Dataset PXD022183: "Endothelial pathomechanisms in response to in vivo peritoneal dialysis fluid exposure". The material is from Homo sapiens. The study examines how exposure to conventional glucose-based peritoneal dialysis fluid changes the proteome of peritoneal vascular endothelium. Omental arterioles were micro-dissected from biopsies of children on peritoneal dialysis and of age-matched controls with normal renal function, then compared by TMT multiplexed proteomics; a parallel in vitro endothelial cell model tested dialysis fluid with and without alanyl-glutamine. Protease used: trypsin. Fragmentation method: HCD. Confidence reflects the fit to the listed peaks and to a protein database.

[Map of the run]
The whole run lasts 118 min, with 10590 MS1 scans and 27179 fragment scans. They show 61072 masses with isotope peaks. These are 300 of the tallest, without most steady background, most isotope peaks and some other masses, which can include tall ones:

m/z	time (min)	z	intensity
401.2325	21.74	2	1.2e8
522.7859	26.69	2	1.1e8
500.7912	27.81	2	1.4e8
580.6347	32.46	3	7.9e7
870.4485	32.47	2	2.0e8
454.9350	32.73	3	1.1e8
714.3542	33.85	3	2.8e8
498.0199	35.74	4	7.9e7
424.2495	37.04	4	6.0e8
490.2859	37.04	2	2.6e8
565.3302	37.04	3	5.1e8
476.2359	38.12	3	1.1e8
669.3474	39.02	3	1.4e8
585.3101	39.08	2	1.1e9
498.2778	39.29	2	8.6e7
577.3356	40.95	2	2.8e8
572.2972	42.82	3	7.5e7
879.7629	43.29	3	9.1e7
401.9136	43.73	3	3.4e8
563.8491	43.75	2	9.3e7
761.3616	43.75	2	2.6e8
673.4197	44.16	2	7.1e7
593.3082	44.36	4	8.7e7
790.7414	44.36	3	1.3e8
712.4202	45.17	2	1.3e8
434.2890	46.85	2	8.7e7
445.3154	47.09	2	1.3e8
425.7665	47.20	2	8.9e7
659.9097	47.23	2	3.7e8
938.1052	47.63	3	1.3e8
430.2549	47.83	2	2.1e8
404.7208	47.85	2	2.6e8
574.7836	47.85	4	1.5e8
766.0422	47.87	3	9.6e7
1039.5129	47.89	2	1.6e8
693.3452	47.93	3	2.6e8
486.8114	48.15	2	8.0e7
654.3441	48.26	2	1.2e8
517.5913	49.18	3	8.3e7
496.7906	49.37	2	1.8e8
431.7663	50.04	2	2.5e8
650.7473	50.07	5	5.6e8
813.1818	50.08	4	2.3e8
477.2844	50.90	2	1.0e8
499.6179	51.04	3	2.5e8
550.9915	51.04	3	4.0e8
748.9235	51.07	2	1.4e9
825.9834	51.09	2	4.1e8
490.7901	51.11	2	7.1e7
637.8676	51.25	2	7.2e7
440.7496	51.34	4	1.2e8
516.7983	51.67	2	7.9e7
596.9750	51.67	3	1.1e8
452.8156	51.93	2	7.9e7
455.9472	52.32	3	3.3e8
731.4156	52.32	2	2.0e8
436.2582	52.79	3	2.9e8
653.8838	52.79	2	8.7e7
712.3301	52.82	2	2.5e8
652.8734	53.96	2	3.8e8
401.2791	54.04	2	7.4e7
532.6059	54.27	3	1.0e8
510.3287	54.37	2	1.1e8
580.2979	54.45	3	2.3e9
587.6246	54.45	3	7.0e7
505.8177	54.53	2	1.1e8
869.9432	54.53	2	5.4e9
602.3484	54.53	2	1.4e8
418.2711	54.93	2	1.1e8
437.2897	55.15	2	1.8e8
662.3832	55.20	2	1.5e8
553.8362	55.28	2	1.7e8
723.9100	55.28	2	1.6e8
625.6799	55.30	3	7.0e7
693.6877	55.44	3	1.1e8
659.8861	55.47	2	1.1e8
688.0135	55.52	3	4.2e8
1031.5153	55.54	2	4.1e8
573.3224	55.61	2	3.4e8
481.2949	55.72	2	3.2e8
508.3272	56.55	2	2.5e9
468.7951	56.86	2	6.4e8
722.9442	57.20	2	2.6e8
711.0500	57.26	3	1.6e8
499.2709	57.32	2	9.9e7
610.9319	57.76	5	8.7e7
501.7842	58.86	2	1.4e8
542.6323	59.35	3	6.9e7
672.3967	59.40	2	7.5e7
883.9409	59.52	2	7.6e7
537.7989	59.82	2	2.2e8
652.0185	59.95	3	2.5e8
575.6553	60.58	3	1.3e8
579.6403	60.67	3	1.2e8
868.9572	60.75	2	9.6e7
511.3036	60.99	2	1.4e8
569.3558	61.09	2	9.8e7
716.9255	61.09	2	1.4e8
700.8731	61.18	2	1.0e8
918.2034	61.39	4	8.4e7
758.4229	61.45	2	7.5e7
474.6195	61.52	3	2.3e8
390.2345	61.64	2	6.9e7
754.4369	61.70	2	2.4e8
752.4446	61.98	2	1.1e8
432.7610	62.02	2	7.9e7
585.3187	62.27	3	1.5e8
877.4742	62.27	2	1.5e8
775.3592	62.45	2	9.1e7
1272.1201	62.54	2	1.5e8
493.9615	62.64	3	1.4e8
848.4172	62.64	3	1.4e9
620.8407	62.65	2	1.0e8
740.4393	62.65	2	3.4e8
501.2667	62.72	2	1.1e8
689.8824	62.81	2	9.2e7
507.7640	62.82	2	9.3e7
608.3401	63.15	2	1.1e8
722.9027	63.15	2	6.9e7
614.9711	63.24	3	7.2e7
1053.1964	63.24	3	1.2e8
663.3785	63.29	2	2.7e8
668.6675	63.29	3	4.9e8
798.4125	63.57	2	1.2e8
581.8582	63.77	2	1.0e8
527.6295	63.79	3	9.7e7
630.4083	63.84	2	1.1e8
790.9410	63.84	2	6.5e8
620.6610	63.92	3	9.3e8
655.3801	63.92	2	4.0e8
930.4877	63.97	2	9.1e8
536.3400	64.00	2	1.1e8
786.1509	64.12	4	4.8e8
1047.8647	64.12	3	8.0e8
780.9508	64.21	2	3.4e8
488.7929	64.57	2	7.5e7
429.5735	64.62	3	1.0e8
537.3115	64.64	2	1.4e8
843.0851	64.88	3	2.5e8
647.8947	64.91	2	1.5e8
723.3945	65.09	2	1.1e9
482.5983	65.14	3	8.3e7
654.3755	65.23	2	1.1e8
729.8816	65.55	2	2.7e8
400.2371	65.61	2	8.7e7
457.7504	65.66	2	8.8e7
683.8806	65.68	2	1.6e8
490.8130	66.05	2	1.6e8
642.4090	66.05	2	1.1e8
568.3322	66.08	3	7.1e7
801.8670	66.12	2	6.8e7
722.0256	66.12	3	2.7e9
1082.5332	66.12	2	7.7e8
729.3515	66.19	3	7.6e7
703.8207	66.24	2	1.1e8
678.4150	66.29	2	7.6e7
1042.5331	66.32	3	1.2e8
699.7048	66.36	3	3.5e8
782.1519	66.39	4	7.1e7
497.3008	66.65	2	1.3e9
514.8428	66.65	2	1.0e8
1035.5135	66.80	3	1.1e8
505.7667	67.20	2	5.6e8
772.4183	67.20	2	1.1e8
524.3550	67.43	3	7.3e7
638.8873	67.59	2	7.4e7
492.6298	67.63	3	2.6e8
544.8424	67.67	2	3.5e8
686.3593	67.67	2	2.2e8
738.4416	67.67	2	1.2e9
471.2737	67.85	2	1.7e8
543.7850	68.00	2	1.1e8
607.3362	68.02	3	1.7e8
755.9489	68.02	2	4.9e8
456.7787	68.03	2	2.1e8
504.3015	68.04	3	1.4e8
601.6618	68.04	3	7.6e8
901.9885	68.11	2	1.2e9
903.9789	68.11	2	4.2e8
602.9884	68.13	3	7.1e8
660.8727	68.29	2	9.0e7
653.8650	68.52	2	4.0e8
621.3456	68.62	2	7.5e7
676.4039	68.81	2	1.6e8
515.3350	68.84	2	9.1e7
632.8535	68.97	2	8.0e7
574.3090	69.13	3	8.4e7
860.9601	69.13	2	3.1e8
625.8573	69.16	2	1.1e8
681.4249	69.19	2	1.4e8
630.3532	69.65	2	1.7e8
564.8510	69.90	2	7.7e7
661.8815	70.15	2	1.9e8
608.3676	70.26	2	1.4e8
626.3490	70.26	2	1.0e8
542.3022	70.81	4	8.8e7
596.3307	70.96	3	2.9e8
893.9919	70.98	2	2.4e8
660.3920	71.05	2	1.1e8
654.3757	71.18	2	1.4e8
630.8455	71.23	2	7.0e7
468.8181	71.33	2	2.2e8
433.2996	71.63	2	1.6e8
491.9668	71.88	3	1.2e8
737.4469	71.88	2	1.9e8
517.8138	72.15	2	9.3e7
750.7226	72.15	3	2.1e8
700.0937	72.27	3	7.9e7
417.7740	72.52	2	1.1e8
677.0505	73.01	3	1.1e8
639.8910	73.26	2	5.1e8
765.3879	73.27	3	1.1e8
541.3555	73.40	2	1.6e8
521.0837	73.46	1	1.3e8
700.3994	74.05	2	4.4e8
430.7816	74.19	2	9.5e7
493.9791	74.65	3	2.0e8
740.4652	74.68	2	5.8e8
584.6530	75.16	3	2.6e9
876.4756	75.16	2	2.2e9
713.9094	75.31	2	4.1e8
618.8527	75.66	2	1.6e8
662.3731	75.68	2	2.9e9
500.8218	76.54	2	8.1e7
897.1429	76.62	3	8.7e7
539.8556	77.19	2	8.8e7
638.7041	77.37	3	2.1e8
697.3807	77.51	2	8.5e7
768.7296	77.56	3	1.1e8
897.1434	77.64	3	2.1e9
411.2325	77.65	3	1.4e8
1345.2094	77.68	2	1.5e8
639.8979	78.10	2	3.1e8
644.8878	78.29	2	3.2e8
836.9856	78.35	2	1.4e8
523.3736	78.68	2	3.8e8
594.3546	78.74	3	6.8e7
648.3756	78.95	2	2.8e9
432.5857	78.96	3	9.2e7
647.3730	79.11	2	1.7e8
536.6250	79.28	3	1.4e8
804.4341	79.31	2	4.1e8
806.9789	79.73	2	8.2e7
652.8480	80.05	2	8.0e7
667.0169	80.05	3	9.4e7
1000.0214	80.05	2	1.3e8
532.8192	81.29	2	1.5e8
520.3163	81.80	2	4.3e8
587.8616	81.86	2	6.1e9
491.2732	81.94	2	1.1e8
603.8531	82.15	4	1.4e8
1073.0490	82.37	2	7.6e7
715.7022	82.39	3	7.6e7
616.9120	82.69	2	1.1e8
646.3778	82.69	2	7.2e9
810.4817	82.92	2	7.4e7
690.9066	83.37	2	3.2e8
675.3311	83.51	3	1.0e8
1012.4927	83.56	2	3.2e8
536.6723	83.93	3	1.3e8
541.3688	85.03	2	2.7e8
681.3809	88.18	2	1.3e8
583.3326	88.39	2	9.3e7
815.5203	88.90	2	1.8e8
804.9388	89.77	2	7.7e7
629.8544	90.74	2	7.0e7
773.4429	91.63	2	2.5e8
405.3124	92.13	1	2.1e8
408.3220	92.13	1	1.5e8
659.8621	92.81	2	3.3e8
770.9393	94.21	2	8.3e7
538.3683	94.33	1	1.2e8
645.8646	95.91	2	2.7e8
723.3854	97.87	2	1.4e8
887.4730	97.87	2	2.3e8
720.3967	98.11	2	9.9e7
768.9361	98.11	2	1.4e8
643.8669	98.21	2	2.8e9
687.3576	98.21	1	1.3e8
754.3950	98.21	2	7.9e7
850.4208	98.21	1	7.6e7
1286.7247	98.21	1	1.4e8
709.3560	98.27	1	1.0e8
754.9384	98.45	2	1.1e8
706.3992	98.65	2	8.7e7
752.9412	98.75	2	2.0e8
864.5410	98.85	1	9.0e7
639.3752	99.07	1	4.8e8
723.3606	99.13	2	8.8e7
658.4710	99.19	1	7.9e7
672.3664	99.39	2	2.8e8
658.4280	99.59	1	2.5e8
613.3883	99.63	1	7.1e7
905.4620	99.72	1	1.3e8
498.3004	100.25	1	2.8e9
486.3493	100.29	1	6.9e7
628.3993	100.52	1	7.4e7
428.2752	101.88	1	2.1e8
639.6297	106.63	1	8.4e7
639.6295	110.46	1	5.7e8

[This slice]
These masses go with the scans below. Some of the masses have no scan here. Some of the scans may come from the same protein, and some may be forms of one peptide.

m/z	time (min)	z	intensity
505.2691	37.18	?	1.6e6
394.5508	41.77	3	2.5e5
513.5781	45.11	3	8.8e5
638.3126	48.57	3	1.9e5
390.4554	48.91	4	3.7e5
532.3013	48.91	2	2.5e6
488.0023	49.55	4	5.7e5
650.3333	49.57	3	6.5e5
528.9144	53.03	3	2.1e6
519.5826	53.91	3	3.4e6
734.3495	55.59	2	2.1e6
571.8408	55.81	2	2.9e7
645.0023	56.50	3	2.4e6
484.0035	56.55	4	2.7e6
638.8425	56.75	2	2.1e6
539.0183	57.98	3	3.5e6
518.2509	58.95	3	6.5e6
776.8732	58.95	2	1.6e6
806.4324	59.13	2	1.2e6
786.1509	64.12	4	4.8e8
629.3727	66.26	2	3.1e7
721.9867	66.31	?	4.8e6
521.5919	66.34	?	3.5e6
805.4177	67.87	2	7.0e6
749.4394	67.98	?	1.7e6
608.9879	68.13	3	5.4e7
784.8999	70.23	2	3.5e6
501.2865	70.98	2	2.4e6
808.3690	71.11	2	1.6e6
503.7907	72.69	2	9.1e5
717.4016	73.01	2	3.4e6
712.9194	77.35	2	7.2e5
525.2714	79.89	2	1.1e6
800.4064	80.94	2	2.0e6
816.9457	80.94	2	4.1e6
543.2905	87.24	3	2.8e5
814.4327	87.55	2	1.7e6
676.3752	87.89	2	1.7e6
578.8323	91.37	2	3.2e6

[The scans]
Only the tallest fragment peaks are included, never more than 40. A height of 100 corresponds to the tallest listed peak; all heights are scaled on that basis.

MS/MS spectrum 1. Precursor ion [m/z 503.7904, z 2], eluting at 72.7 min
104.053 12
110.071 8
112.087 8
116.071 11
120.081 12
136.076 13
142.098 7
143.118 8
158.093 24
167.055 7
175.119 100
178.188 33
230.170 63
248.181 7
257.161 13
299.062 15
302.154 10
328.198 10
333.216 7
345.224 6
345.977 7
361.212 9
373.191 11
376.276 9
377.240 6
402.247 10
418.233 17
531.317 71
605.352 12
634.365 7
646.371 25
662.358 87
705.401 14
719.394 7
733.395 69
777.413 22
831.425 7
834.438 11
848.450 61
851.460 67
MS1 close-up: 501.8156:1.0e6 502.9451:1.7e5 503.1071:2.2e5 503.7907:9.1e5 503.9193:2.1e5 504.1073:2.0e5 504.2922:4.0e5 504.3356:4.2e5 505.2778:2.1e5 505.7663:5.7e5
Best candidate: [TMT6plex]-MGLMAVR
Certainty: near certain
Explained peaks: 104.05 Imm-M; 112.09 Imm-R-17; 158.09 y1-17; 175.12 y1; 230.17 whole tag; 257.16 y2-17; 302.15 GLM internal; 328.20 y3-17; 333.22 a1; 345.22 y3; 361.21 b1; 373.19 GLMA internal; 418.23 b2; 531.32 b3; 634.37 a4; 646.37 y6; 662.36 b4; 705.40 a5; 733.40 b5

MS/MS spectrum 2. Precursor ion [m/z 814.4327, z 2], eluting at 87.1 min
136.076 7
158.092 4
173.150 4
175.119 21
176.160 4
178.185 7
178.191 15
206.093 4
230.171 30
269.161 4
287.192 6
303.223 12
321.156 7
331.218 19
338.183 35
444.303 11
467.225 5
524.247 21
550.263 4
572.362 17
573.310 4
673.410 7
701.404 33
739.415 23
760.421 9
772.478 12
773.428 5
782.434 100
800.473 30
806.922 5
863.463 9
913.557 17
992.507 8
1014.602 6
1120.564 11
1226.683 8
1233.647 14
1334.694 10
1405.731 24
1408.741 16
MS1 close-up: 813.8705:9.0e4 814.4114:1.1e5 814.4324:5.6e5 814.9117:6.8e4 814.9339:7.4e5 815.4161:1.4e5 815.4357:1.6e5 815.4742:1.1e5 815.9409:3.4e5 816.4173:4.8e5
Best candidate: [TMT6plex]-TLQEVLTM[Oxidation]EYR
Certainty: near certain
Explained peaks: 136.08 Imm-Y; 158.09 y1-17; 175.12 y1; 230.17 whole tag; 303.22 a1; 321.16 y2-17; 331.22 b1; 338.18 y2; 444.30 b2; 467.23 y3; 550.26 y4-64; 572.36 b3; 673.41 a4; 701.40 b4; 772.48 a5; 782.43 precursor-64^2+; 800.47 b5; 863.46 y7-64; 913.56 b6; 992.51 y8-64; 1014.60 b7; 1120.56 y9-64; 1226.68 b9-64; 1233.65 y10-64

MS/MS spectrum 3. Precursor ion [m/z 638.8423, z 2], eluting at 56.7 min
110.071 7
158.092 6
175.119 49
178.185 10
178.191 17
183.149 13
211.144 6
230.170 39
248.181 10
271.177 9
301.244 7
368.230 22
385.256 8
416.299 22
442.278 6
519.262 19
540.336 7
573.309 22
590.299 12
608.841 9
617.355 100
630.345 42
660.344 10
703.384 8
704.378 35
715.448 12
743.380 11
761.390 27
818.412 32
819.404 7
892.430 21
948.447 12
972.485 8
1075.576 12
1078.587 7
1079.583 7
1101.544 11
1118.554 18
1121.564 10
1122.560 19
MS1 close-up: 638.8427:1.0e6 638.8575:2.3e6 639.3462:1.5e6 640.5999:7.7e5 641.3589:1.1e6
Best candidate: [TMT6plex]-VEDSTMPIR
Certainty: near certain
Explained peaks: 158.09 y1-17; 175.12 y1; 183.15 PI-28 internal; 211.14 PI internal; 230.17 whole tag; 271.18 y2-17; 301.24 a1; 368.23 y3-17; 385.26 y3; 573.31 b3; 660.34 b4; 704.38 y6; 743.38 b5-18; 761.39 b5; 819.40 y7; 892.43 b6; 948.45 y8

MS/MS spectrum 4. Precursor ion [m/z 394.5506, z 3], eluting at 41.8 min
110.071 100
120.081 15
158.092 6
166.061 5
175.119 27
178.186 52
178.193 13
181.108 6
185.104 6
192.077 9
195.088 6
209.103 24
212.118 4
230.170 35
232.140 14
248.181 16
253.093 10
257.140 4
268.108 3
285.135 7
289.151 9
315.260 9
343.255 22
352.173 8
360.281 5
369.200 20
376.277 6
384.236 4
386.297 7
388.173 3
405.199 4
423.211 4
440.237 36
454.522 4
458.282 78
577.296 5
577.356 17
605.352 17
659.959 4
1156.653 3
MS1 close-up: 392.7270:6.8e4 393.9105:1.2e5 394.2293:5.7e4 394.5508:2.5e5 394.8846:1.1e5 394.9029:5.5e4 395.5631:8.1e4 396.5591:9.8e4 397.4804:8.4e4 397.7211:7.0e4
Best candidate: [TMT6plex]-LDFHAHGR
Certainty: near certain
Explained peaks: 110.07 Imm-H; 120.08 Imm-F; 158.09 y1-17; 175.12 y1; 181.11 HA-28 internal; 185.10 y3^2+; 195.09 HG internal; 209.10 HA internal; 230.17 whole tag; 232.14 y2; 257.14 FH-28 internal; 285.14 FH internal; 289.15 y5^2+; 315.26 a1; 343.26 b1; 352.17 y3-17; 369.20 y3; 423.21 y4-17; 440.24 y4; 458.28 b2; 577.30 y5; 577.36 a3; 605.35 b3

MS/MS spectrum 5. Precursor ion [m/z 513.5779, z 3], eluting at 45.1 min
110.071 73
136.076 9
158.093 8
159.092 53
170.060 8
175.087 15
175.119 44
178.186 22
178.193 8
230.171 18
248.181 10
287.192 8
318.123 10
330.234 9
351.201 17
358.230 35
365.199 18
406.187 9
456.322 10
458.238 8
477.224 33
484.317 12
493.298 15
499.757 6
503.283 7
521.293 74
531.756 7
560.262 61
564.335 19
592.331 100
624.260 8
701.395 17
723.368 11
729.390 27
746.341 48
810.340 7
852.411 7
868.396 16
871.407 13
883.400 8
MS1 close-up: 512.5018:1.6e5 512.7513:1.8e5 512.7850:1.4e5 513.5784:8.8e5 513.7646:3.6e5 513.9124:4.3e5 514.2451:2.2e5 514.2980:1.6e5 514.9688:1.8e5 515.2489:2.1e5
Best candidate: [TMT6plex]-QYAHWM[Oxidation]AAC[Carbamidomethyl]R
Certainty: near certain
Explained peaks: 110.07 Imm-H; 136.08 Imm-Y; 158.09 y1-17; 159.09 Imm-W; 175.12 y1; 230.17 whole tag; 318.12 y2-17; 330.23 a1; 358.23 b1; 365.20 b4^2+; 406.19 y3; 458.24 b5^2+; 477.22 y4; 493.30 a2; 503.28 b2-18; 521.29 b2; 531.76 b6^2+; 560.26 y5-64; 564.34 a3; 592.33 b3; 624.26 y5; 701.40 a4; 729.39 b4; 746.34 y6-64; 810.34 y6; 883.40 y7-64

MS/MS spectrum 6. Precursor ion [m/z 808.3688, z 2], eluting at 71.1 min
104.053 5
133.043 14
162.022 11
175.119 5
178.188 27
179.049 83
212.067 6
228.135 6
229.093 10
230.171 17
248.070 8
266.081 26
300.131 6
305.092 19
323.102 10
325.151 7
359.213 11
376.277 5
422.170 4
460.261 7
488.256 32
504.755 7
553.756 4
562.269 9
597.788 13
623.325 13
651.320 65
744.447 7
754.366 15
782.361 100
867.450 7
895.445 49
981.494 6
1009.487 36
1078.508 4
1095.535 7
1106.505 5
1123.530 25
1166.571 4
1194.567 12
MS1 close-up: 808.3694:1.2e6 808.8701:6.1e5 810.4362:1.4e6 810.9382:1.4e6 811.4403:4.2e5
Best candidate: [TMT6plex]-EEYMLNNAVGSC[Carbamidomethyl]
Certainty: near certain
Explained peaks: 104.05 Imm-M; 133.04 Imm-C(cam); 179.05 y1; 228.14 LN internal; 229.09 NN internal; 230.17 whole tag; 248.07 y2-18; 266.08 y2; 300.13 NNA internal; 305.09 y3-18; 323.10 y3; 359.21 b1; 422.17 y4; 460.26 a2; 488.26 b2; 623.33 a3; 651.32 b3; 754.37 a4; 782.36 b4; 867.45 a5; 895.45 b5; 981.49 a6; 1009.49 b6; 1095.54 a7; 1106.51 b7-17; 1123.53 b7; 1166.57 a8; 1194.57 b8

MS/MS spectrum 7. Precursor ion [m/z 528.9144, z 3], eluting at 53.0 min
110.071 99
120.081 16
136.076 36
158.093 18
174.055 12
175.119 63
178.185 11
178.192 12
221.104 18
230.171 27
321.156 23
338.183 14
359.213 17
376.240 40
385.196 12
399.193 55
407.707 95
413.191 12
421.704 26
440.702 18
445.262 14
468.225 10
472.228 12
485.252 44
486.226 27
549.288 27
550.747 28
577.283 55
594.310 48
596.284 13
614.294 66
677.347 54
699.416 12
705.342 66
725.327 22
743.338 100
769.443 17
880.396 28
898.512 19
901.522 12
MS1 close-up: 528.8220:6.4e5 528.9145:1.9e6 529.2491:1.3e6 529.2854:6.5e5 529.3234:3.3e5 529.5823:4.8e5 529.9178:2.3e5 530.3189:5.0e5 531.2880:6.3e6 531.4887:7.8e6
Best candidate: [TMT6plex]-EW[Dioxidation]QHEEFYR
Certainty: very likely
Explained peaks: 110.07 Imm-H; 120.08 Imm-F; 136.08 Imm-Y; 158.09 y1-17; 175.12 y1; 230.17 whole tag; 321.16 y2-17; 338.18 y2; 359.21 b1; 413.19 b4-17^2+; 421.70 b4^2+; 440.70 y6^2+; 468.23 y3-17; 485.25 y3; 486.23 b5^2+; 549.29 a2; 550.75 b6^2+; 577.28 b2; 596.28 y4-18; 614.29 y4; 677.35 a3; 705.34 b3; 725.33 y5-18; 743.34 y5; 880.40 y6

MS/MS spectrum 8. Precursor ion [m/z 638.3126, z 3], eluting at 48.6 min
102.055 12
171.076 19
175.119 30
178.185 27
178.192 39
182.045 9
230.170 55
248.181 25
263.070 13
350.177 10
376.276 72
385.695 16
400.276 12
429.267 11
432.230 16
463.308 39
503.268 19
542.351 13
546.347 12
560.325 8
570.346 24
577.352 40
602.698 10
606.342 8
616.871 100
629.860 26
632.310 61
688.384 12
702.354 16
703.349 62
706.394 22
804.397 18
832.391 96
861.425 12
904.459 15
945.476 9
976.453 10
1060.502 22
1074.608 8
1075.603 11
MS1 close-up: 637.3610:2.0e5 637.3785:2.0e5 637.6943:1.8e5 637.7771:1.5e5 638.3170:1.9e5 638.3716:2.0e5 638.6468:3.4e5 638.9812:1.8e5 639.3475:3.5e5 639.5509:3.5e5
Best candidate: [TMT6plex]-SDAEAEIDM[Oxidation]ENSK[TMT6plex]
Certainty: near certain
Explained peaks: 102.06 Imm-E; 230.17 whole tag; 263.07 DM[Oxidation] internal; 376.28 y1; 432.23 b2; 463.31 y2; 503.27 b3; 560.33 y3-17; 577.35 y3; 632.31 b4; 688.38 y4-18; 703.35 b5; 706.39 y4; 804.40 a6; 832.39 b6; 904.46 y6-64; 945.48 b7; 1060.50 b8

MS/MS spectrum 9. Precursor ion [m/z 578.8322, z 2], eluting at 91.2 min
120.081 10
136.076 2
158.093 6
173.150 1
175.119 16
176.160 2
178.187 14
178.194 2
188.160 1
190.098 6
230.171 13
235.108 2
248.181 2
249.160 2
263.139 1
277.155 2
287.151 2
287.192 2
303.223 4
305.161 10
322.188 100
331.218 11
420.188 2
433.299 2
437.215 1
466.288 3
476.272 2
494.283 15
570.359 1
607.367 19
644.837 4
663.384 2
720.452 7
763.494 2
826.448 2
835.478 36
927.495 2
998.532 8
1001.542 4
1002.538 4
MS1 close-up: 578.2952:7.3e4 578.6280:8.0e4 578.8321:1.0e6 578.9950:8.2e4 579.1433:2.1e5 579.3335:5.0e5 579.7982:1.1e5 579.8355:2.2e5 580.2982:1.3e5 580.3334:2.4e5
Best candidate: [TMT6plex]-TYLLDFR
Certainty: near certain
Explained peaks: 120.08 Imm-F; 136.08 Imm-Y; 158.09 y1-17; 175.12 y1; 230.17 whole tag; 249.16 YL-28 internal; 277.16 YL internal; 303.22 a1; 305.16 y2-17; 322.19 y2; 331.22 b1; 420.19 y3-17; 437.22 y3; 466.29 a2; 476.27 b2-18; 494.28 b2; 607.37 b3; 663.38 y5; 720.45 b4; 826.45 y6; 835.48 b5

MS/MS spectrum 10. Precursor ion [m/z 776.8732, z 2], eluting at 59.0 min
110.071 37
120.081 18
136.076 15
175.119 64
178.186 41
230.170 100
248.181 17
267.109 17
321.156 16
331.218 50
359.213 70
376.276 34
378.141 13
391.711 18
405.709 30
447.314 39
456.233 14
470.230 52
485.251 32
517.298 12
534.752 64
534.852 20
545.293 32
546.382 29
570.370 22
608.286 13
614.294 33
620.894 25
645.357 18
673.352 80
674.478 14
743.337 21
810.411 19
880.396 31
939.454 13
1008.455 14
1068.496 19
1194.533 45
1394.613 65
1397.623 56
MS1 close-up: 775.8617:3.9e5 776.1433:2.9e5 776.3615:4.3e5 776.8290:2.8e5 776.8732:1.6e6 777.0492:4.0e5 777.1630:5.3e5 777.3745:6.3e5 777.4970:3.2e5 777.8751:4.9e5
Relative to scan 7, the neutral mass is about 31.99 Da lighter. The peaks in common include scan 7's b1, y1, y3, y4, y5 and y6. Moved by the same mass, divided by the ion's charge: scan 7's b2 to 545.29, b3 to 673.35, b4^2+ to 405.71, b5^2+ to 470.23, b6^2+ to 534.75.
Best candidate: [TMT6plex]-EWQHEEFYR
Certainty: near certain
Explained peaks: 110.07 Imm-H; 120.08 Imm-F; 136.08 Imm-Y; 175.12 y1; 230.17 whole tag; 267.11 HE internal; 321.16 y2-17; 331.22 a1; 359.21 b1; 405.71 b4^2+; 470.23 b5^2+; 485.25 y3; 517.30 a2; 534.75 b6^2+; 545.29 b2; 608.29 b7^2+; 614.29 y4; 645.36 a3; 673.35 b3; 743.34 y5; 810.41 b4; 880.40 y6; 939.45 b5; 1008.46 y7; 1068.50 b6; 1194.53 y8

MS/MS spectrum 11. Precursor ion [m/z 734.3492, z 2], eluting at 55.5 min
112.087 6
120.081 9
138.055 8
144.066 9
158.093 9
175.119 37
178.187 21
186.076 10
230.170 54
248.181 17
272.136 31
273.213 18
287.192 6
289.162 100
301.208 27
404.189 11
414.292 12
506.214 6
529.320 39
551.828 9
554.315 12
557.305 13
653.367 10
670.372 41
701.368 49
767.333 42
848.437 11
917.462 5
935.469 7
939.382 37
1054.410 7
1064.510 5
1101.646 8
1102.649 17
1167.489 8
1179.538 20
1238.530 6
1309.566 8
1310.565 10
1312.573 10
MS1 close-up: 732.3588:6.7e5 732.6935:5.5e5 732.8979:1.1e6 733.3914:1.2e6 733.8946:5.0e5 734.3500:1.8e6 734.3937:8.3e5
Best candidate: [TMT6plex]-ALDGDFSEDNR
Certainty: near certain
Explained peaks: 112.09 Imm-R-17; 120.08 Imm-F; 158.09 y1-17; 175.12 y1; 230.17 whole tag; 272.14 y2-17; 273.21 a1; 289.16 y2; 301.21 b1; 404.19 y3; 414.29 b2; 529.32 b3; 701.37 b5; 767.33 y6; 848.44 b6; 917.46 b7-18; 935.47 b7; 939.38 y8; 1054.41 y9; 1064.51 b8; 1167.49 y10; 1179.54 b9

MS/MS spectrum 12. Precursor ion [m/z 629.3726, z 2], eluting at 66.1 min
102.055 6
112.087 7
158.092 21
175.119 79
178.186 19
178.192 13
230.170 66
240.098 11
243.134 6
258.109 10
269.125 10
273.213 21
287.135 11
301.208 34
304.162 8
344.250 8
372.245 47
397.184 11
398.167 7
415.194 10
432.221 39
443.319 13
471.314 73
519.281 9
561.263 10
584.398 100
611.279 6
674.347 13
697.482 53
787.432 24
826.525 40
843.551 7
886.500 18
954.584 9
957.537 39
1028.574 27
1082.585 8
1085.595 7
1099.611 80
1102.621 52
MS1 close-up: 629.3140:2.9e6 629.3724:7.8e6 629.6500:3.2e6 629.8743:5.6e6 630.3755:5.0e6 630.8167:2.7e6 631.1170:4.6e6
Best candidate: [TMT6plex]-AAVLLEQER
Certainty: near certain
Explained peaks: 102.06 Imm-E; 112.09 Imm-R-17; 158.09 y1-17; 175.12 y1; 230.17 whole tag; 240.10 EQ-18 internal; 243.13 LE internal; 258.11 EQ internal; 273.21 a1; 287.14 y2-17; 301.21 b1; 304.16 y2; 344.25 a2; 372.25 b2; 415.19 y3-17; 432.22 y3; 443.32 a3; 471.31 b3; 561.26 y4; 584.40 b4; 674.35 y5; 697.48 b5; 787.43 y6; 826.53 b6; 886.50 y7; 954.58 b7; 957.54 y8

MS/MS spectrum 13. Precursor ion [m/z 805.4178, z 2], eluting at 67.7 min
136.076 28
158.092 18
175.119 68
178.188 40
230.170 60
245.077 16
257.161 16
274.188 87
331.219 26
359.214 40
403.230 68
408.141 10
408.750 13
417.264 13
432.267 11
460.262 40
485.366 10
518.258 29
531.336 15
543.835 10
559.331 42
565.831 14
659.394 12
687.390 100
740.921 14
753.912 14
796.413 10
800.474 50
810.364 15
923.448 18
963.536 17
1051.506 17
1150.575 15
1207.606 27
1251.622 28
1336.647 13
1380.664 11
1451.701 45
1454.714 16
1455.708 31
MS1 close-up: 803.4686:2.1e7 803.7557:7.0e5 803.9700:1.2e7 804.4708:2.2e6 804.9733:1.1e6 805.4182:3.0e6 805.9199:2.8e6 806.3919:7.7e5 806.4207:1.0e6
Best candidate: [TMT6plex]-ETVQLYEDEVR
Certainty: near certain
Explained peaks: 136.08 Imm-Y; 158.09 y1-17; 175.12 y1; 230.17 whole tag; 245.08 ED internal; 257.16 y2-17; 274.19 y2; 331.22 a1; 359.21 b1; 403.23 y3; 408.14 YED internal; 432.27 a2; 460.26 b2; 518.26 y4; 531.34 a3; 559.33 b3; 659.39 a4; 687.39 b4; 796.41 precursor-18^2+; 800.47 b5; 810.36 y6; 923.45 y7; 963.54 b6; 1051.51 y8; 1150.58 y9; 1207.61 b8; 1251.62 y10; 1336.65 b9

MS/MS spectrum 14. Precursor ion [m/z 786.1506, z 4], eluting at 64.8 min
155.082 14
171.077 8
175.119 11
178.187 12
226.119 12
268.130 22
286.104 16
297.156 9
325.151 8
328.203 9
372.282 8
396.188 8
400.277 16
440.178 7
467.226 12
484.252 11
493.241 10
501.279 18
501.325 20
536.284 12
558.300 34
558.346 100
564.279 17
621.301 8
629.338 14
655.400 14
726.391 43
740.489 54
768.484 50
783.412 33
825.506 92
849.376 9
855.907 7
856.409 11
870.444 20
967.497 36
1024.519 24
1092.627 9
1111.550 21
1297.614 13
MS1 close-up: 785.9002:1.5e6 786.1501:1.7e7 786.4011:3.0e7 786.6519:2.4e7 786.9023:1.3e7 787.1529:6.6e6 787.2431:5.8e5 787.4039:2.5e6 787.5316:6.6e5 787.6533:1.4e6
Best candidate: no peptide assigned

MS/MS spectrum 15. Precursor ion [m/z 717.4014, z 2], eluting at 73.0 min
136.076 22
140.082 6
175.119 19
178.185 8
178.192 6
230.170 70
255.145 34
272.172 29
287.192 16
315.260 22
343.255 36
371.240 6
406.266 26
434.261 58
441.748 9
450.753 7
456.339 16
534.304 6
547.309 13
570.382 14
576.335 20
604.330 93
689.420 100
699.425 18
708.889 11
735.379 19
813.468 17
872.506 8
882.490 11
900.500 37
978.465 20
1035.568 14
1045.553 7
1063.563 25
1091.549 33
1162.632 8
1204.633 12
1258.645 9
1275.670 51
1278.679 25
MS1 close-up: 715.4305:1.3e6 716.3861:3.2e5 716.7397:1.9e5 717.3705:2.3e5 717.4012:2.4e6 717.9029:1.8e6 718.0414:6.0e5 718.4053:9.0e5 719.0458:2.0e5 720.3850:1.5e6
Best candidate: [TMT6plex]-LLNENSYVPR
Certainty: near certain
Explained peaks: 136.08 Imm-Y; 175.12 y1; 230.17 whole tag; 255.15 y2-17; 272.17 y2; 315.26 a1; 343.26 b1; 371.24 y3; 456.34 b2; 534.30 y4; 570.38 b3; 699.43 b4; 708.89 precursor-17^2+; 735.38 y6; 813.47 b5; 872.51 a6; 882.49 b6-18; 900.50 b6; 978.47 y8; 1035.57 a7; 1045.55 b7-18; 1063.56 b7; 1091.55 y9; 1162.63 b8

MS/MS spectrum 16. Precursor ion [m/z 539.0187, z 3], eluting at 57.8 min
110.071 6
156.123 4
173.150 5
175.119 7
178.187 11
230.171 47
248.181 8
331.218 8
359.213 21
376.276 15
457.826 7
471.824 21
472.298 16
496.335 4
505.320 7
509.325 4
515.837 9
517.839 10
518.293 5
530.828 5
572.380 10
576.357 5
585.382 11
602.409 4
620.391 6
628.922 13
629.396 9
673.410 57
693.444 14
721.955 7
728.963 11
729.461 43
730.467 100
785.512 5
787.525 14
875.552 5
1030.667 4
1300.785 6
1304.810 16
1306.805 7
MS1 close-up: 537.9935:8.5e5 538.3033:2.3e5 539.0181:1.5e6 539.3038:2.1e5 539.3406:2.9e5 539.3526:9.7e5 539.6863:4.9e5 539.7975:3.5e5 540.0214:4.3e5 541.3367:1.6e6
Best candidate: [TMT6plex]-EIIK[TMT6plex]PAEK[TMT6plex]
Certainty: near certain
Explained peaks: 230.17 whole tag; 331.22 a1; 359.21 b1; 376.28 y1; 471.82 b4^2+; 472.30 b2; 505.32 y2; 515.84 y5^2+; 572.38 y6^2+; 576.36 y3; 585.38 b3; 620.39 b7^2+; 628.92 y7^2+; 673.41 y4; 1030.67 y5

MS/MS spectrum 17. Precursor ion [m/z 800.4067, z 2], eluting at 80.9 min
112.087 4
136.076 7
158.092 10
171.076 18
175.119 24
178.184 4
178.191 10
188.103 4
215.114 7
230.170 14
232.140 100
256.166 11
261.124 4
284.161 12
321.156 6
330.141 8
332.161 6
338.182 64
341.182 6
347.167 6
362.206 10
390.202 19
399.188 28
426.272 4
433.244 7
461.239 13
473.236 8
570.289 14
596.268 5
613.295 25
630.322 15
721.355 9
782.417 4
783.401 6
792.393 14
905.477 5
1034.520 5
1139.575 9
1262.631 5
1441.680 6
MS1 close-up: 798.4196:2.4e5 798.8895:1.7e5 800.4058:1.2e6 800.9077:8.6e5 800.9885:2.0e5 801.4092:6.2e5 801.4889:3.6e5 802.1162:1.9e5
Best candidate: [TMT6plex]-C[Carbamidomethyl]APYALELDYR
Certainty: near certain
Explained peaks: 112.09 Imm-R-17; 136.08 Imm-Y; 158.09 y1-17; 175.12 y1; 230.17 whole tag; 261.12 PY internal; 321.16 y2-17; 332.16 APY internal; 338.18 y2; 362.21 a1; 390.20 b1; 433.24 a2; 461.24 b2; 570.29 y9^2+; 721.36 b4; 792.39 b5; 905.48 b6; 1034.52 b7; 1139.58 y9; 1262.63 b9

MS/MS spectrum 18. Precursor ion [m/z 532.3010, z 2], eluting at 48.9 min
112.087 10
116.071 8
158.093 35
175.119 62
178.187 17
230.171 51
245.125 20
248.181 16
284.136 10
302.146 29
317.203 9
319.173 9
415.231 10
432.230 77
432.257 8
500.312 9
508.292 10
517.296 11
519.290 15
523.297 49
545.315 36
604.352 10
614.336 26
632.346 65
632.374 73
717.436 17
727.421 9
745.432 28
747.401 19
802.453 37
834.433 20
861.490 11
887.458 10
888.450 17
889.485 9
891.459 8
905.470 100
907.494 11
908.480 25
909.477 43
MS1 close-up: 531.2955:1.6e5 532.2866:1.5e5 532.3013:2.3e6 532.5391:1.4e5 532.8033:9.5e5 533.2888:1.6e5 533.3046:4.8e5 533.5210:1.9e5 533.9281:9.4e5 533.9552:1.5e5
Best candidate: [TMT6plex]-SDLSLGSR
Certainty: near certain
Explained peaks: 112.09 Imm-R-17; 158.09 y1-17; 175.12 y1; 230.17 whole tag; 245.13 y2-17; 302.15 y3-17; 317.20 b1; 319.17 y3; 415.23 y4-17; 432.23 b2; 432.26 y4; 519.29 y5; 523.30 precursor-18^2+; 545.32 b3; 604.35 a4; 614.34 b4-18; 632.35 b4; 632.37 y6; 717.44 a5; 727.42 b5-18; 745.43 b5; 747.40 y7; 802.45 b6; 861.49 a7; 889.49 b7

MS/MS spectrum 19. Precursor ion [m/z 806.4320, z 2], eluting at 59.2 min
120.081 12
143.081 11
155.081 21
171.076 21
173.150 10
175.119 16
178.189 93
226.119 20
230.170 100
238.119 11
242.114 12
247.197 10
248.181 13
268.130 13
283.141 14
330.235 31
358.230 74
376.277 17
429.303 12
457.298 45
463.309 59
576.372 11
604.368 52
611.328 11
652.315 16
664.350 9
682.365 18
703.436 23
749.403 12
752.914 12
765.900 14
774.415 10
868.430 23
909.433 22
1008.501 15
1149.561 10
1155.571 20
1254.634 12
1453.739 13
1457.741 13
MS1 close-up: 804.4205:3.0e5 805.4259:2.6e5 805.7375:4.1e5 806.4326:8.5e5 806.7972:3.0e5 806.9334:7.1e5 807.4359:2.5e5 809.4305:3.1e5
Best candidate: [TMT6plex]-QVFVC[Carbamidomethyl]GNDSK[TMT6plex]
Certainty: near certain
Explained peaks: 120.08 Imm-F; 230.17 whole tag; 330.24 a1; 358.23 b1; 376.28 y1; 429.30 a2; 457.30 b2; 463.31 y2; 576.37 a3; 604.37 b3; 703.44 b4; 749.40 y5; 909.43 y6; 1008.50 y7; 1149.56 b8; 1155.57 y8; 1254.63 y9

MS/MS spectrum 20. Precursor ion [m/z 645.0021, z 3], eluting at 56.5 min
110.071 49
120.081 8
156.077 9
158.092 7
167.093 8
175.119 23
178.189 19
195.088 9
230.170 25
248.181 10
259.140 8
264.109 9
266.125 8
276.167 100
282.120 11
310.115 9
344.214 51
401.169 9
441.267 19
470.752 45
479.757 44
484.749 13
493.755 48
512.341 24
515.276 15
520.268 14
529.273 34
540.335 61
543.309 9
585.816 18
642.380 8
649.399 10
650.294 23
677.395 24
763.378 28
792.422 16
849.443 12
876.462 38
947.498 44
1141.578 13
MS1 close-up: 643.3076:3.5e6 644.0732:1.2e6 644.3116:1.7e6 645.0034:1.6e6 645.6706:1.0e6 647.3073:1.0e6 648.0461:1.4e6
Best candidate: [TMT6plex]-NPVHN[Deamidated]GHALLMQDTR
Certainty: near certain
Explained peaks: 110.07 Imm-H; 158.09 y1-17; 167.09 GH-28 internal; 175.12 y1; 195.09 GH internal; 230.17 whole tag; 259.14 y2-17; 266.13 GHA internal; 276.17 y2; 310.12 HN[Deamidated]G internal; 344.21 b1; 441.27 b2; 484.75 b7-18^2+; 493.76 b7^2+; 512.34 a3; 520.27 b8-18^2+; 529.27 b8^2+; 540.34 b3; 585.82 b9^2+; 649.40 a4; 650.29 y5; 677.40 b4; 763.38 y6; 792.42 b5; 849.44 b6; 876.46 y7; 947.50 y8; 1141.58 y10

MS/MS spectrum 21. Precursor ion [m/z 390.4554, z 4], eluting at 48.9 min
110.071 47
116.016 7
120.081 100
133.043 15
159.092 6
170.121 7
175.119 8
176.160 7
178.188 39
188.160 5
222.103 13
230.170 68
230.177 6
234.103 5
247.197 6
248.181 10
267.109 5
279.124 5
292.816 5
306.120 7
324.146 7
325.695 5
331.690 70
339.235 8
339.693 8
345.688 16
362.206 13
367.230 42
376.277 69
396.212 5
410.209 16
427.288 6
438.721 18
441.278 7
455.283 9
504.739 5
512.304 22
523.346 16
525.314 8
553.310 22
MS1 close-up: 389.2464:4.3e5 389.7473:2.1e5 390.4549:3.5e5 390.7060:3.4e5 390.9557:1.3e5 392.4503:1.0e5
Best candidate: [TMT6plex]-HWHEGC[Carbamidomethyl]FK[TMT6plex]
Certainty: near certain
Explained peaks: 110.07 Imm-H; 120.08 Imm-F; 133.04 Imm-C(cam); 159.09 Imm-W; 230.17 whole tag; 267.11 HE internal; 292.82 b5^3+; 324.15 WH internal; 339.24 a1; 345.69 b3^2+; 367.23 b1; 376.28 y1; 410.21 b4^2+; 438.72 b5^2+; 523.35 y2; 525.31 a2; 553.31 b2

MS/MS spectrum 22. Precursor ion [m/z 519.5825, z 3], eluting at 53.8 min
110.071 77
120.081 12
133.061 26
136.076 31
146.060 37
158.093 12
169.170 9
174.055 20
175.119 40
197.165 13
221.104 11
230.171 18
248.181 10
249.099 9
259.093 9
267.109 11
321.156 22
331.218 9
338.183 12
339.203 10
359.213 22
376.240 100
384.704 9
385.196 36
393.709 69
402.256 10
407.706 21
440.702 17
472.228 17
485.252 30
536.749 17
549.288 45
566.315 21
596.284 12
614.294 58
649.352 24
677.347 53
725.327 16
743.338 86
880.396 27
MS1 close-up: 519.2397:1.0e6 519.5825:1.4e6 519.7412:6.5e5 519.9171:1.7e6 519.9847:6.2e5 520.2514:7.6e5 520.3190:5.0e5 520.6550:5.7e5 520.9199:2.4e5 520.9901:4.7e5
Compared with scan 10, this peptide measures about 3.99 Da heavier. The peaks in common include scan 10's b1, y1, y3, y4, y5 and y6. Shifted by that mass, divided by the ion's charge: that scan's b2 to 549.29, b3 to 677.35, b4^2+ to 407.71, b5^2+ to 472.23, b6^2+ to 536.75.
Best candidate: [TMT6plex]-EW[Trp->Kynurenin]QHEEFYR
Certainty: very likely
Explained peaks: 110.07 Imm-H; 120.08 Imm-F; 136.08 Imm-Y; 158.09 y1-17; 175.12 y1; 230.17 whole tag; 249.10 HE-18 internal; 259.09 EE internal; 267.11 HE internal; 321.16 y2-17; 331.22 a1; 338.18 y2; 359.21 b1; 407.71 b4^2+; 440.70 y6^2+; 472.23 b5^2+; 485.25 y3; 536.75 b6^2+; 549.29 b2; 596.28 y4-18; 614.29 y4; 649.35 a3; 677.35 b3; 725.33 y5-18; 743.34 y5; 880.40 y6

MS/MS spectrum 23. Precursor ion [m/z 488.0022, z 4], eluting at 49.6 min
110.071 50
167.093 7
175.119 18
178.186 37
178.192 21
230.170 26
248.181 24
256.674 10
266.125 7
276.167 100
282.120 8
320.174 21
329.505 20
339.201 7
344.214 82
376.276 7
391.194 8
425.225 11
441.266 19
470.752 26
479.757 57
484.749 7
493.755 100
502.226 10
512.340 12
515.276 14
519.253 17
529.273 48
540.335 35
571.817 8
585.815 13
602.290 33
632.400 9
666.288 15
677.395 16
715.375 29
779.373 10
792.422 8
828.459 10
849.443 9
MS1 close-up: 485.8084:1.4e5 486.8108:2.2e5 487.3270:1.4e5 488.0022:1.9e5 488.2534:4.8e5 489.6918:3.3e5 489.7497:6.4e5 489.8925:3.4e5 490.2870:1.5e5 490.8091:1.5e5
Compared with scan 20, the neutral mass is about 16.00 Da heavier. The peaks in common include scan 20's b4, b5, b6, b7^2+, b8^2+, b9^2+, y1 and y2. Shifted by that mass: scan 20's y5 to 666.29, y6 to 779.37.
Best candidate: [TMT6plex]-NPVHN[Deamidated]GHALLM[Oxidation]QDTR
Certainty: near certain
Explained peaks: 110.07 Imm-H; 175.12 y1; 230.17 whole tag; 266.13 GHA internal; 276.17 y2; 329.51 b7^3+; 339.20 b4^2+; 344.21 b1; 391.19 y3; 425.23 b6^2+; 441.27 b2; 484.75 b7-18^2+; 493.76 b7^2+; 502.23 y4-17; 512.34 a3; 519.25 y4; 529.27 b8^2+; 540.34 b3; 585.82 b9^2+; 602.29 y5-64; 666.29 y5; 677.40 b4; 715.38 y6-64; 779.37 y6; 792.42 b5; 828.46 y7-64; 849.44 b6

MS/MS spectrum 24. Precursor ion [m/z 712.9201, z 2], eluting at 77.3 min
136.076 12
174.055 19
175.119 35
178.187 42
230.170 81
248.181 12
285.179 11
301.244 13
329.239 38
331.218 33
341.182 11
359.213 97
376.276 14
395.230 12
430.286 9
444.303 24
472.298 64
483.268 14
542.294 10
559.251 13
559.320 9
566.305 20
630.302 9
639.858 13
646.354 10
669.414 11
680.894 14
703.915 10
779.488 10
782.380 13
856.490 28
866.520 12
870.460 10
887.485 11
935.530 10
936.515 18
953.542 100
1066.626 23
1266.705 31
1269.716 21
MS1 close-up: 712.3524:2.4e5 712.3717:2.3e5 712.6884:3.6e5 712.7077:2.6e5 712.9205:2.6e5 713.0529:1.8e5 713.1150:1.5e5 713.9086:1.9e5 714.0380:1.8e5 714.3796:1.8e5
Best candidate: [TMT6plex]-ELPPLSPSLSR
Certainty: near certain
Explained peaks: 175.12 y1; 230.17 whole tag; 331.22 a1; 359.21 b1; 395.23 PPLS internal; 444.30 a2; 472.30 b2; 542.29 y5-17; 559.32 y5; 646.35 y6; 703.92 precursor-18^2+; 779.49 b5; 856.49 y8; 866.52 b6; 935.53 y9-18; 936.52 y9-17; 953.54 y9; 1066.63 y10

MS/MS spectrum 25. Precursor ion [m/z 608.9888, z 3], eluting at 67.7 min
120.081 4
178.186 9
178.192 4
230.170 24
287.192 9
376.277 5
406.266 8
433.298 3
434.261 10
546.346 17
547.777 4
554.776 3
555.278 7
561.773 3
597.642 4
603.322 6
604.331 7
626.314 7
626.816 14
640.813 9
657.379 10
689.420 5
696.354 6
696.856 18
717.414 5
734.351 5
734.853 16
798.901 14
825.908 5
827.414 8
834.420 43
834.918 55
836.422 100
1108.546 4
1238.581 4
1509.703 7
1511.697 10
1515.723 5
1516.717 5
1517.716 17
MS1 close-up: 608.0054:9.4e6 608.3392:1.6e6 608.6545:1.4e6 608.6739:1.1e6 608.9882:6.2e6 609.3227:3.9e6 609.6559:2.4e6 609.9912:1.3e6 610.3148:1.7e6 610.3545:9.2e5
Best candidate: unassigned

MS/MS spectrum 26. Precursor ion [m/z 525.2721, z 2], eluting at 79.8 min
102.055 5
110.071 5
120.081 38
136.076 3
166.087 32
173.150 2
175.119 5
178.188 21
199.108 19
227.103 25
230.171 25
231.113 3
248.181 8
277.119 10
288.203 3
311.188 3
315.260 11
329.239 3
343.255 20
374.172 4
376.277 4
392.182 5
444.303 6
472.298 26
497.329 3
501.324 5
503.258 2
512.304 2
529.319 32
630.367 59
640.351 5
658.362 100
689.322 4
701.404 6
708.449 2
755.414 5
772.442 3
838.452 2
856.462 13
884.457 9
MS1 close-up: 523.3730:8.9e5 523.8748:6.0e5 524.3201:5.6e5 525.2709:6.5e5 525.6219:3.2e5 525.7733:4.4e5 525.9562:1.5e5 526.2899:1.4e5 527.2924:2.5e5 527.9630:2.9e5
Best candidate: [TMT6plex]-IEGEPEF
Certainty: near certain
Explained peaks: 102.06 Imm-E; 120.08 Imm-F; 166.09 y1; 199.11 EP-28 internal; 227.10 EP internal; 230.17 whole tag; 277.12 y2-18; 315.26 a1; 343.26 b1; 374.17 y3-18; 392.18 y3; 444.30 a2; 472.30 b2; 501.32 a3; 529.32 b3; 630.37 a4; 640.35 b4-18; 658.36 b4; 755.41 b5; 856.46 a6; 884.46 b6

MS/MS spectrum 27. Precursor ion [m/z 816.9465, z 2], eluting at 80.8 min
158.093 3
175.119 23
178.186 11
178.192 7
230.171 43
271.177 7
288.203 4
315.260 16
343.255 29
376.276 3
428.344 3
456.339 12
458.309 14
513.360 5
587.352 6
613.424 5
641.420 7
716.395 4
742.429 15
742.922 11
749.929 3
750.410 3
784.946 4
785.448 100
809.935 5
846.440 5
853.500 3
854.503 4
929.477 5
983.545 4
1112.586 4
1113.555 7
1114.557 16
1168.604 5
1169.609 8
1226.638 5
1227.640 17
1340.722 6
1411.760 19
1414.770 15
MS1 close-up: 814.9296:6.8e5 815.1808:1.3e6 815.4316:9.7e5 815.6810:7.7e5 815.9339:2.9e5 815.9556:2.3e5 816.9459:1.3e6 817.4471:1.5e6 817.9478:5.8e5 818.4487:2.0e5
Best candidate: [TMT6plex]-LLGQM[Oxidation]EEEGILR
Certainty: near certain
Explained peaks: 158.09 y1-17; 175.12 y1; 230.17 whole tag; 271.18 y2-17; 288.20 y2; 315.26 a1; 343.26 b1; 428.34 a2; 456.34 b2; 458.31 y4; 513.36 b3; 587.35 y5; 613.42 a4; 641.42 b4; 716.40 y6; 784.95 precursor-64^2+; 853.50 b6-64; 1113.56 y10-64; 1168.60 b9-64; 1226.64 y11-64

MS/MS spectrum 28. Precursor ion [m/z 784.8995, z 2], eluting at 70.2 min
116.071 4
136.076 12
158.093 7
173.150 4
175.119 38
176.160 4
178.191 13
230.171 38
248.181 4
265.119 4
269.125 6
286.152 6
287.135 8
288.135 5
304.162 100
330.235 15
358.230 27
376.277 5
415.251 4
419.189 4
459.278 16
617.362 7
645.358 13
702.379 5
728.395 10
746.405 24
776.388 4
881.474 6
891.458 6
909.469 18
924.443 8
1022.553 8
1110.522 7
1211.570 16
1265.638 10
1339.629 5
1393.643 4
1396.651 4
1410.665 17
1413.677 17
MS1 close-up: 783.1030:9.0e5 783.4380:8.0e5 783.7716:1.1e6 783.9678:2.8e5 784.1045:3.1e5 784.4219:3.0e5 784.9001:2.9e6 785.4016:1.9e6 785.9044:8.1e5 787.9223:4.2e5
Best candidate: [TMT6plex]-QTWTYLQDER
Certainty: near certain
Explained peaks: 136.08 Imm-Y; 158.09 y1-17; 175.12 y1; 230.17 whole tag; 265.12 TY internal; 286.15 y2-18; 287.14 y2-17; 288.14 TW internal; 304.16 y2; 330.24 a1; 358.23 b1; 419.19 y3; 459.28 b2; 617.36 a3; 645.36 b3; 728.40 b4-18; 746.41 b4; 776.39 precursor-17^2+; 881.47 a5; 891.46 b5-18; 909.47 b5; 924.44 y7; 1022.55 b6; 1110.52 y8; 1211.57 y9; 1265.64 b8

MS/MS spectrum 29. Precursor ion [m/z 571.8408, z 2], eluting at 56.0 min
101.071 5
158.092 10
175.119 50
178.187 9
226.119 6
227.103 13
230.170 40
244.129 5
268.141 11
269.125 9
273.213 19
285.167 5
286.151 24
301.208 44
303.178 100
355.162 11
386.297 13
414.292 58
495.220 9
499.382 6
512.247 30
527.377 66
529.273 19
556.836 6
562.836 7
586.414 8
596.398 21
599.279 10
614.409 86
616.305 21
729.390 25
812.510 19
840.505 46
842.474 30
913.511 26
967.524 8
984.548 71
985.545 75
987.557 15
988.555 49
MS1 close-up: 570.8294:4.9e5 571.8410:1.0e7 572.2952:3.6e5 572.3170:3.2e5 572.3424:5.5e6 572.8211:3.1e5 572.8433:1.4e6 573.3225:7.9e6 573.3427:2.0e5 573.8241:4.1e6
Best candidate: [TMT6plex]-ALLSPEQR
Certainty: near certain
Explained peaks: 101.07 Imm-Q; 158.09 y1-17; 175.12 y1; 227.10 PE internal; 230.17 whole tag; 273.21 a1; 285.17 y2-18; 286.15 y2-17; 301.21 b1; 303.18 y2; 355.16 PEQ internal; 386.30 a2; 414.29 b2; 499.38 a3; 512.25 y4-17; 527.38 b3; 529.27 y4; 562.84 precursor-18^2+; 586.41 a4; 596.40 b4-18; 599.28 y5-17; 614.41 b4; 616.31 y5; 729.39 y6; 812.51 a6; 840.51 b6; 842.47 y7

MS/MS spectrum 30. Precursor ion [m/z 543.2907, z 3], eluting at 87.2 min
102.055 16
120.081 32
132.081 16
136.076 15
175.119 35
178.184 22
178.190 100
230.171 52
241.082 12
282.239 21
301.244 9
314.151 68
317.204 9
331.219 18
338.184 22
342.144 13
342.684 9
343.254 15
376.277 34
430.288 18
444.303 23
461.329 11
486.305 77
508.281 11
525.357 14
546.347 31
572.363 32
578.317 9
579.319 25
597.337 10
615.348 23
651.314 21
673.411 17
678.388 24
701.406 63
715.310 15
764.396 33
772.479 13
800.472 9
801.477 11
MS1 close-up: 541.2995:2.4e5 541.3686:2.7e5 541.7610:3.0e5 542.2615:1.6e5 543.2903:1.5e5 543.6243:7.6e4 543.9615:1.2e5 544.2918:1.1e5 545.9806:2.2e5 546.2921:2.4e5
The same neutral mass as scan 2, in a different charge state and at about the same time. The peaks in common include that scan's b1, b2, b3, b4, b5, y1 and y2.
Best candidate: [TMT6plex]-TLQEVLTM[Oxidation]EYR
Certainty: near certain
Explained peaks: 102.06 Imm-E; 136.08 Imm-Y; 175.12 y1; 230.17 whole tag; 331.22 b1; 338.18 y2; 444.30 b2; 572.36 b3; 651.31 y5-64; 673.41 a4; 701.41 b4; 715.31 y5; 764.40 y6-64; 772.48 a5; 800.47 b5

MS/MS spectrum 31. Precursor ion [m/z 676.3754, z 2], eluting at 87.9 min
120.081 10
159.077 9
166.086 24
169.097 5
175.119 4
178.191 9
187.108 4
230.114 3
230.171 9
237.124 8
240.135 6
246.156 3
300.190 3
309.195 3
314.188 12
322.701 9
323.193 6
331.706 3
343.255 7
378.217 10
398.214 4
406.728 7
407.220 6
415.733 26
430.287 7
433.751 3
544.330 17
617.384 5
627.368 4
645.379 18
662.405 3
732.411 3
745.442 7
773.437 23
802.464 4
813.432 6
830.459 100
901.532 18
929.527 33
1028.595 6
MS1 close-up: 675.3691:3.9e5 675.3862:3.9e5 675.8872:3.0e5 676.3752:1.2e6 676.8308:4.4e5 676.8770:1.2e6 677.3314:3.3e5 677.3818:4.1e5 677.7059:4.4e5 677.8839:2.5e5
Best candidate: [TMT6plex]-LSNTQGVVSAF
Certainty: near certain
Explained peaks: 120.08 Imm-F; 159.08 SA internal; 166.09 y1; 169.10 VS-18 internal; 187.11 VS internal; 230.11 TQ internal; 230.17 whole tag; 237.12 y2; 343.26 b1; 430.29 b2; 544.33 b3; 617.38 a4; 627.37 b4-18; 645.38 b4; 745.44 a5; 773.44 b5; 802.46 a6; 813.43 b6-17; 830.46 b6; 901.53 a7; 929.53 b7; 1028.60 b8

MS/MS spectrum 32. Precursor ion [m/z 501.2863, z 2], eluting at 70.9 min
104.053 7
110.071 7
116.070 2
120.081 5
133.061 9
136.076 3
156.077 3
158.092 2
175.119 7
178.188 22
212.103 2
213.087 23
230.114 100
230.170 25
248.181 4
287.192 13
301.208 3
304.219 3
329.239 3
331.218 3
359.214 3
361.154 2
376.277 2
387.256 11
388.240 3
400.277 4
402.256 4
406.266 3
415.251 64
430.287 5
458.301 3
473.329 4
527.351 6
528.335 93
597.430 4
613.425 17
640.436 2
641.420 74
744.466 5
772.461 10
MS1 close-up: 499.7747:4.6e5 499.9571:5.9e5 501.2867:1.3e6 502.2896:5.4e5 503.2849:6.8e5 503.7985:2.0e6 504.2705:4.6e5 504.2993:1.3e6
Best candidate: [TMT6plex]-GQILMPN
Certainty: near certain
Explained peaks: 104.05 Imm-M; 133.06 y1; 212.10 y2-18; 213.09 y2-17; 230.11 y2; 230.17 whole tag; 287.19 b1; 361.15 y3; 387.26 a2; 415.25 b2; 528.34 b3; 613.43 a4; 641.42 b4; 744.47 a5; 772.46 b5

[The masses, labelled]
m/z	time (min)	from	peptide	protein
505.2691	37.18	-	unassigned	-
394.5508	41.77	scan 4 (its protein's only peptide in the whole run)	[TMT6plex]-LDFHAHGR	ADAM10 (rests on one peptide)
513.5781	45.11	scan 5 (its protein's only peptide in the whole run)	[TMT6plex]-QYAHWM[Oxidation]AAC[Carbamidomethyl]R	FERMT2 (rests on one peptide)
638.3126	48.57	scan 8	[TMT6plex]-SDAEAEIDM[Oxidation]ENSK[TMT6plex]	TLN2
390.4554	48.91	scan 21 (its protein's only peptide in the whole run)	[TMT6plex]-HWHEGC[Carbamidomethyl]FK[TMT6plex]	FHL5 (rests on one peptide)
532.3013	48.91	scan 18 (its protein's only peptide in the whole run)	[TMT6plex]-SDLSLGSR	SNX18 (rests on one peptide)
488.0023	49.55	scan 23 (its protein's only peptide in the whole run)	[TMT6plex]-NPVHN[Deamidated]GHALLM[Oxidation]QDTR	PAPSS2 (rests on one peptide)
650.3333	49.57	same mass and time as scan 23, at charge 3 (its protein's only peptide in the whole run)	[TMT6plex]-NPVHN[Deamidated]GHALLM[Oxidation]QDTR	PAPSS2 (rests on one peptide)
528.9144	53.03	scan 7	[TMT6plex]-EW[Dioxidation]QHEEFYR	TRAP1
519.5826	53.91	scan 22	[TMT6plex]-EW[Trp->Kynurenin]QHEEFYR	TRAP1
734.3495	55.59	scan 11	[TMT6plex]-ALDGDFSEDNR	TLN2
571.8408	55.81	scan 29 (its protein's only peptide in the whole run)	[TMT6plex]-ALLSPEQR	BST1 (rests on one peptide)
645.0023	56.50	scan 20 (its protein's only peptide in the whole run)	[TMT6plex]-NPVHN[Deamidated]GHALLMQDTR	PAPSS2 (rests on one peptide)
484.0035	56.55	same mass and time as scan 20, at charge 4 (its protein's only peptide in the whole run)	[TMT6plex]-NPVHN[Deamidated]GHALLMQDTR	PAPSS2 (rests on one peptide)
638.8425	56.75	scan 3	[TMT6plex]-VEDSTMPIR	HP1BP3
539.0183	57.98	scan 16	[TMT6plex]-EIIK[TMT6plex]PAEK[TMT6plex]	POSTN
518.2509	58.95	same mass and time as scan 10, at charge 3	[TMT6plex]-EWQHEEFYR	TRAP1
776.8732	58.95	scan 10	[TMT6plex]-EWQHEEFYR	TRAP1
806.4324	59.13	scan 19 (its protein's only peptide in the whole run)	[TMT6plex]-QVFVC[Carbamidomethyl]GNDSK[TMT6plex]	STEAP4 (rests on one peptide)
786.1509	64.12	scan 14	unassigned	-
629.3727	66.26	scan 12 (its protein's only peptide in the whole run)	[TMT6plex]-AAVLLEQER	SF3B2 (rests on one peptide)
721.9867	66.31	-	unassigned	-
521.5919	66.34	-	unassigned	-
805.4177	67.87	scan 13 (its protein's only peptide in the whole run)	[TMT6plex]-ETVQLYEDEVR	SYNM (rests on one peptide)
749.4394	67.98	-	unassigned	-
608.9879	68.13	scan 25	unassigned	-
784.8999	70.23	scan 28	[TMT6plex]-QTWTYLQDER	LSS
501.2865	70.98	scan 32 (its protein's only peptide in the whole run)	[TMT6plex]-GQILMPN	RPL32 (rests on one peptide)
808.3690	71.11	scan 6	[TMT6plex]-EEYMLNNAVGSC[Carbamidomethyl]	HIBCH
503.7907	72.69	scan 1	[TMT6plex]-MGLMAVR	LSS
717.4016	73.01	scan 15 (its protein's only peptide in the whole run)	[TMT6plex]-LLNENSYVPR	TFRC (rests on one peptide)
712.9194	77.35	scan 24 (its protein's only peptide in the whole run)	[TMT6plex]-ELPPLSPSLSR	PHLDB1 (rests on one peptide)
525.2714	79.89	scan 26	[TMT6plex]-IEGEPEF	POSTN
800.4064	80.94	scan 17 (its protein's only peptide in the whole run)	[TMT6plex]-C[Carbamidomethyl]APYALELDYR	PDE12 (rests on one peptide)
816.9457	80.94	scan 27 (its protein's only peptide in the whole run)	[TMT6plex]-LLGQM[Oxidation]EEEGILR	PCK1 (rests on one peptide)
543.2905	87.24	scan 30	[TMT6plex]-TLQEVLTM[Oxidation]EYR	HIBCH
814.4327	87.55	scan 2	[TMT6plex]-TLQEVLTM[Oxidation]EYR	HIBCH
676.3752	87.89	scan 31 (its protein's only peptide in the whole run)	[TMT6plex]-LSNTQGVVSAF	ATP5PO (rests on one peptide)
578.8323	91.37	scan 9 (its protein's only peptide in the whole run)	[TMT6plex]-TYLLDFR	PRKAA1 (rests on one peptide)

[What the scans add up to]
- Scans 1 and 28: 2 peptides of Lanosterol synthase (LSS, P48449). These scans cover residues 34-43 and 657-663 of its 732 residues.
- Scans 2, 6 and 30: 2 peptides of 3-hydroxyisobutyryl-CoA hydrolase, mitochondrial (HIBCH, Q6NVY1). These scans cover residues 120-131 and 321-331 of its 386 residues.
- Scans 8 and 11: 2 peptides of Talin-2 (TLN2, Q9Y4G6). These scans cover residues 845-857 and 1547-1557 of its 2542 residues.
- Scans 16 and 26: 2 peptides of Periostin (POSTN, Q15063). These scans cover residues 490-497 and 705-711 of its 836 residues.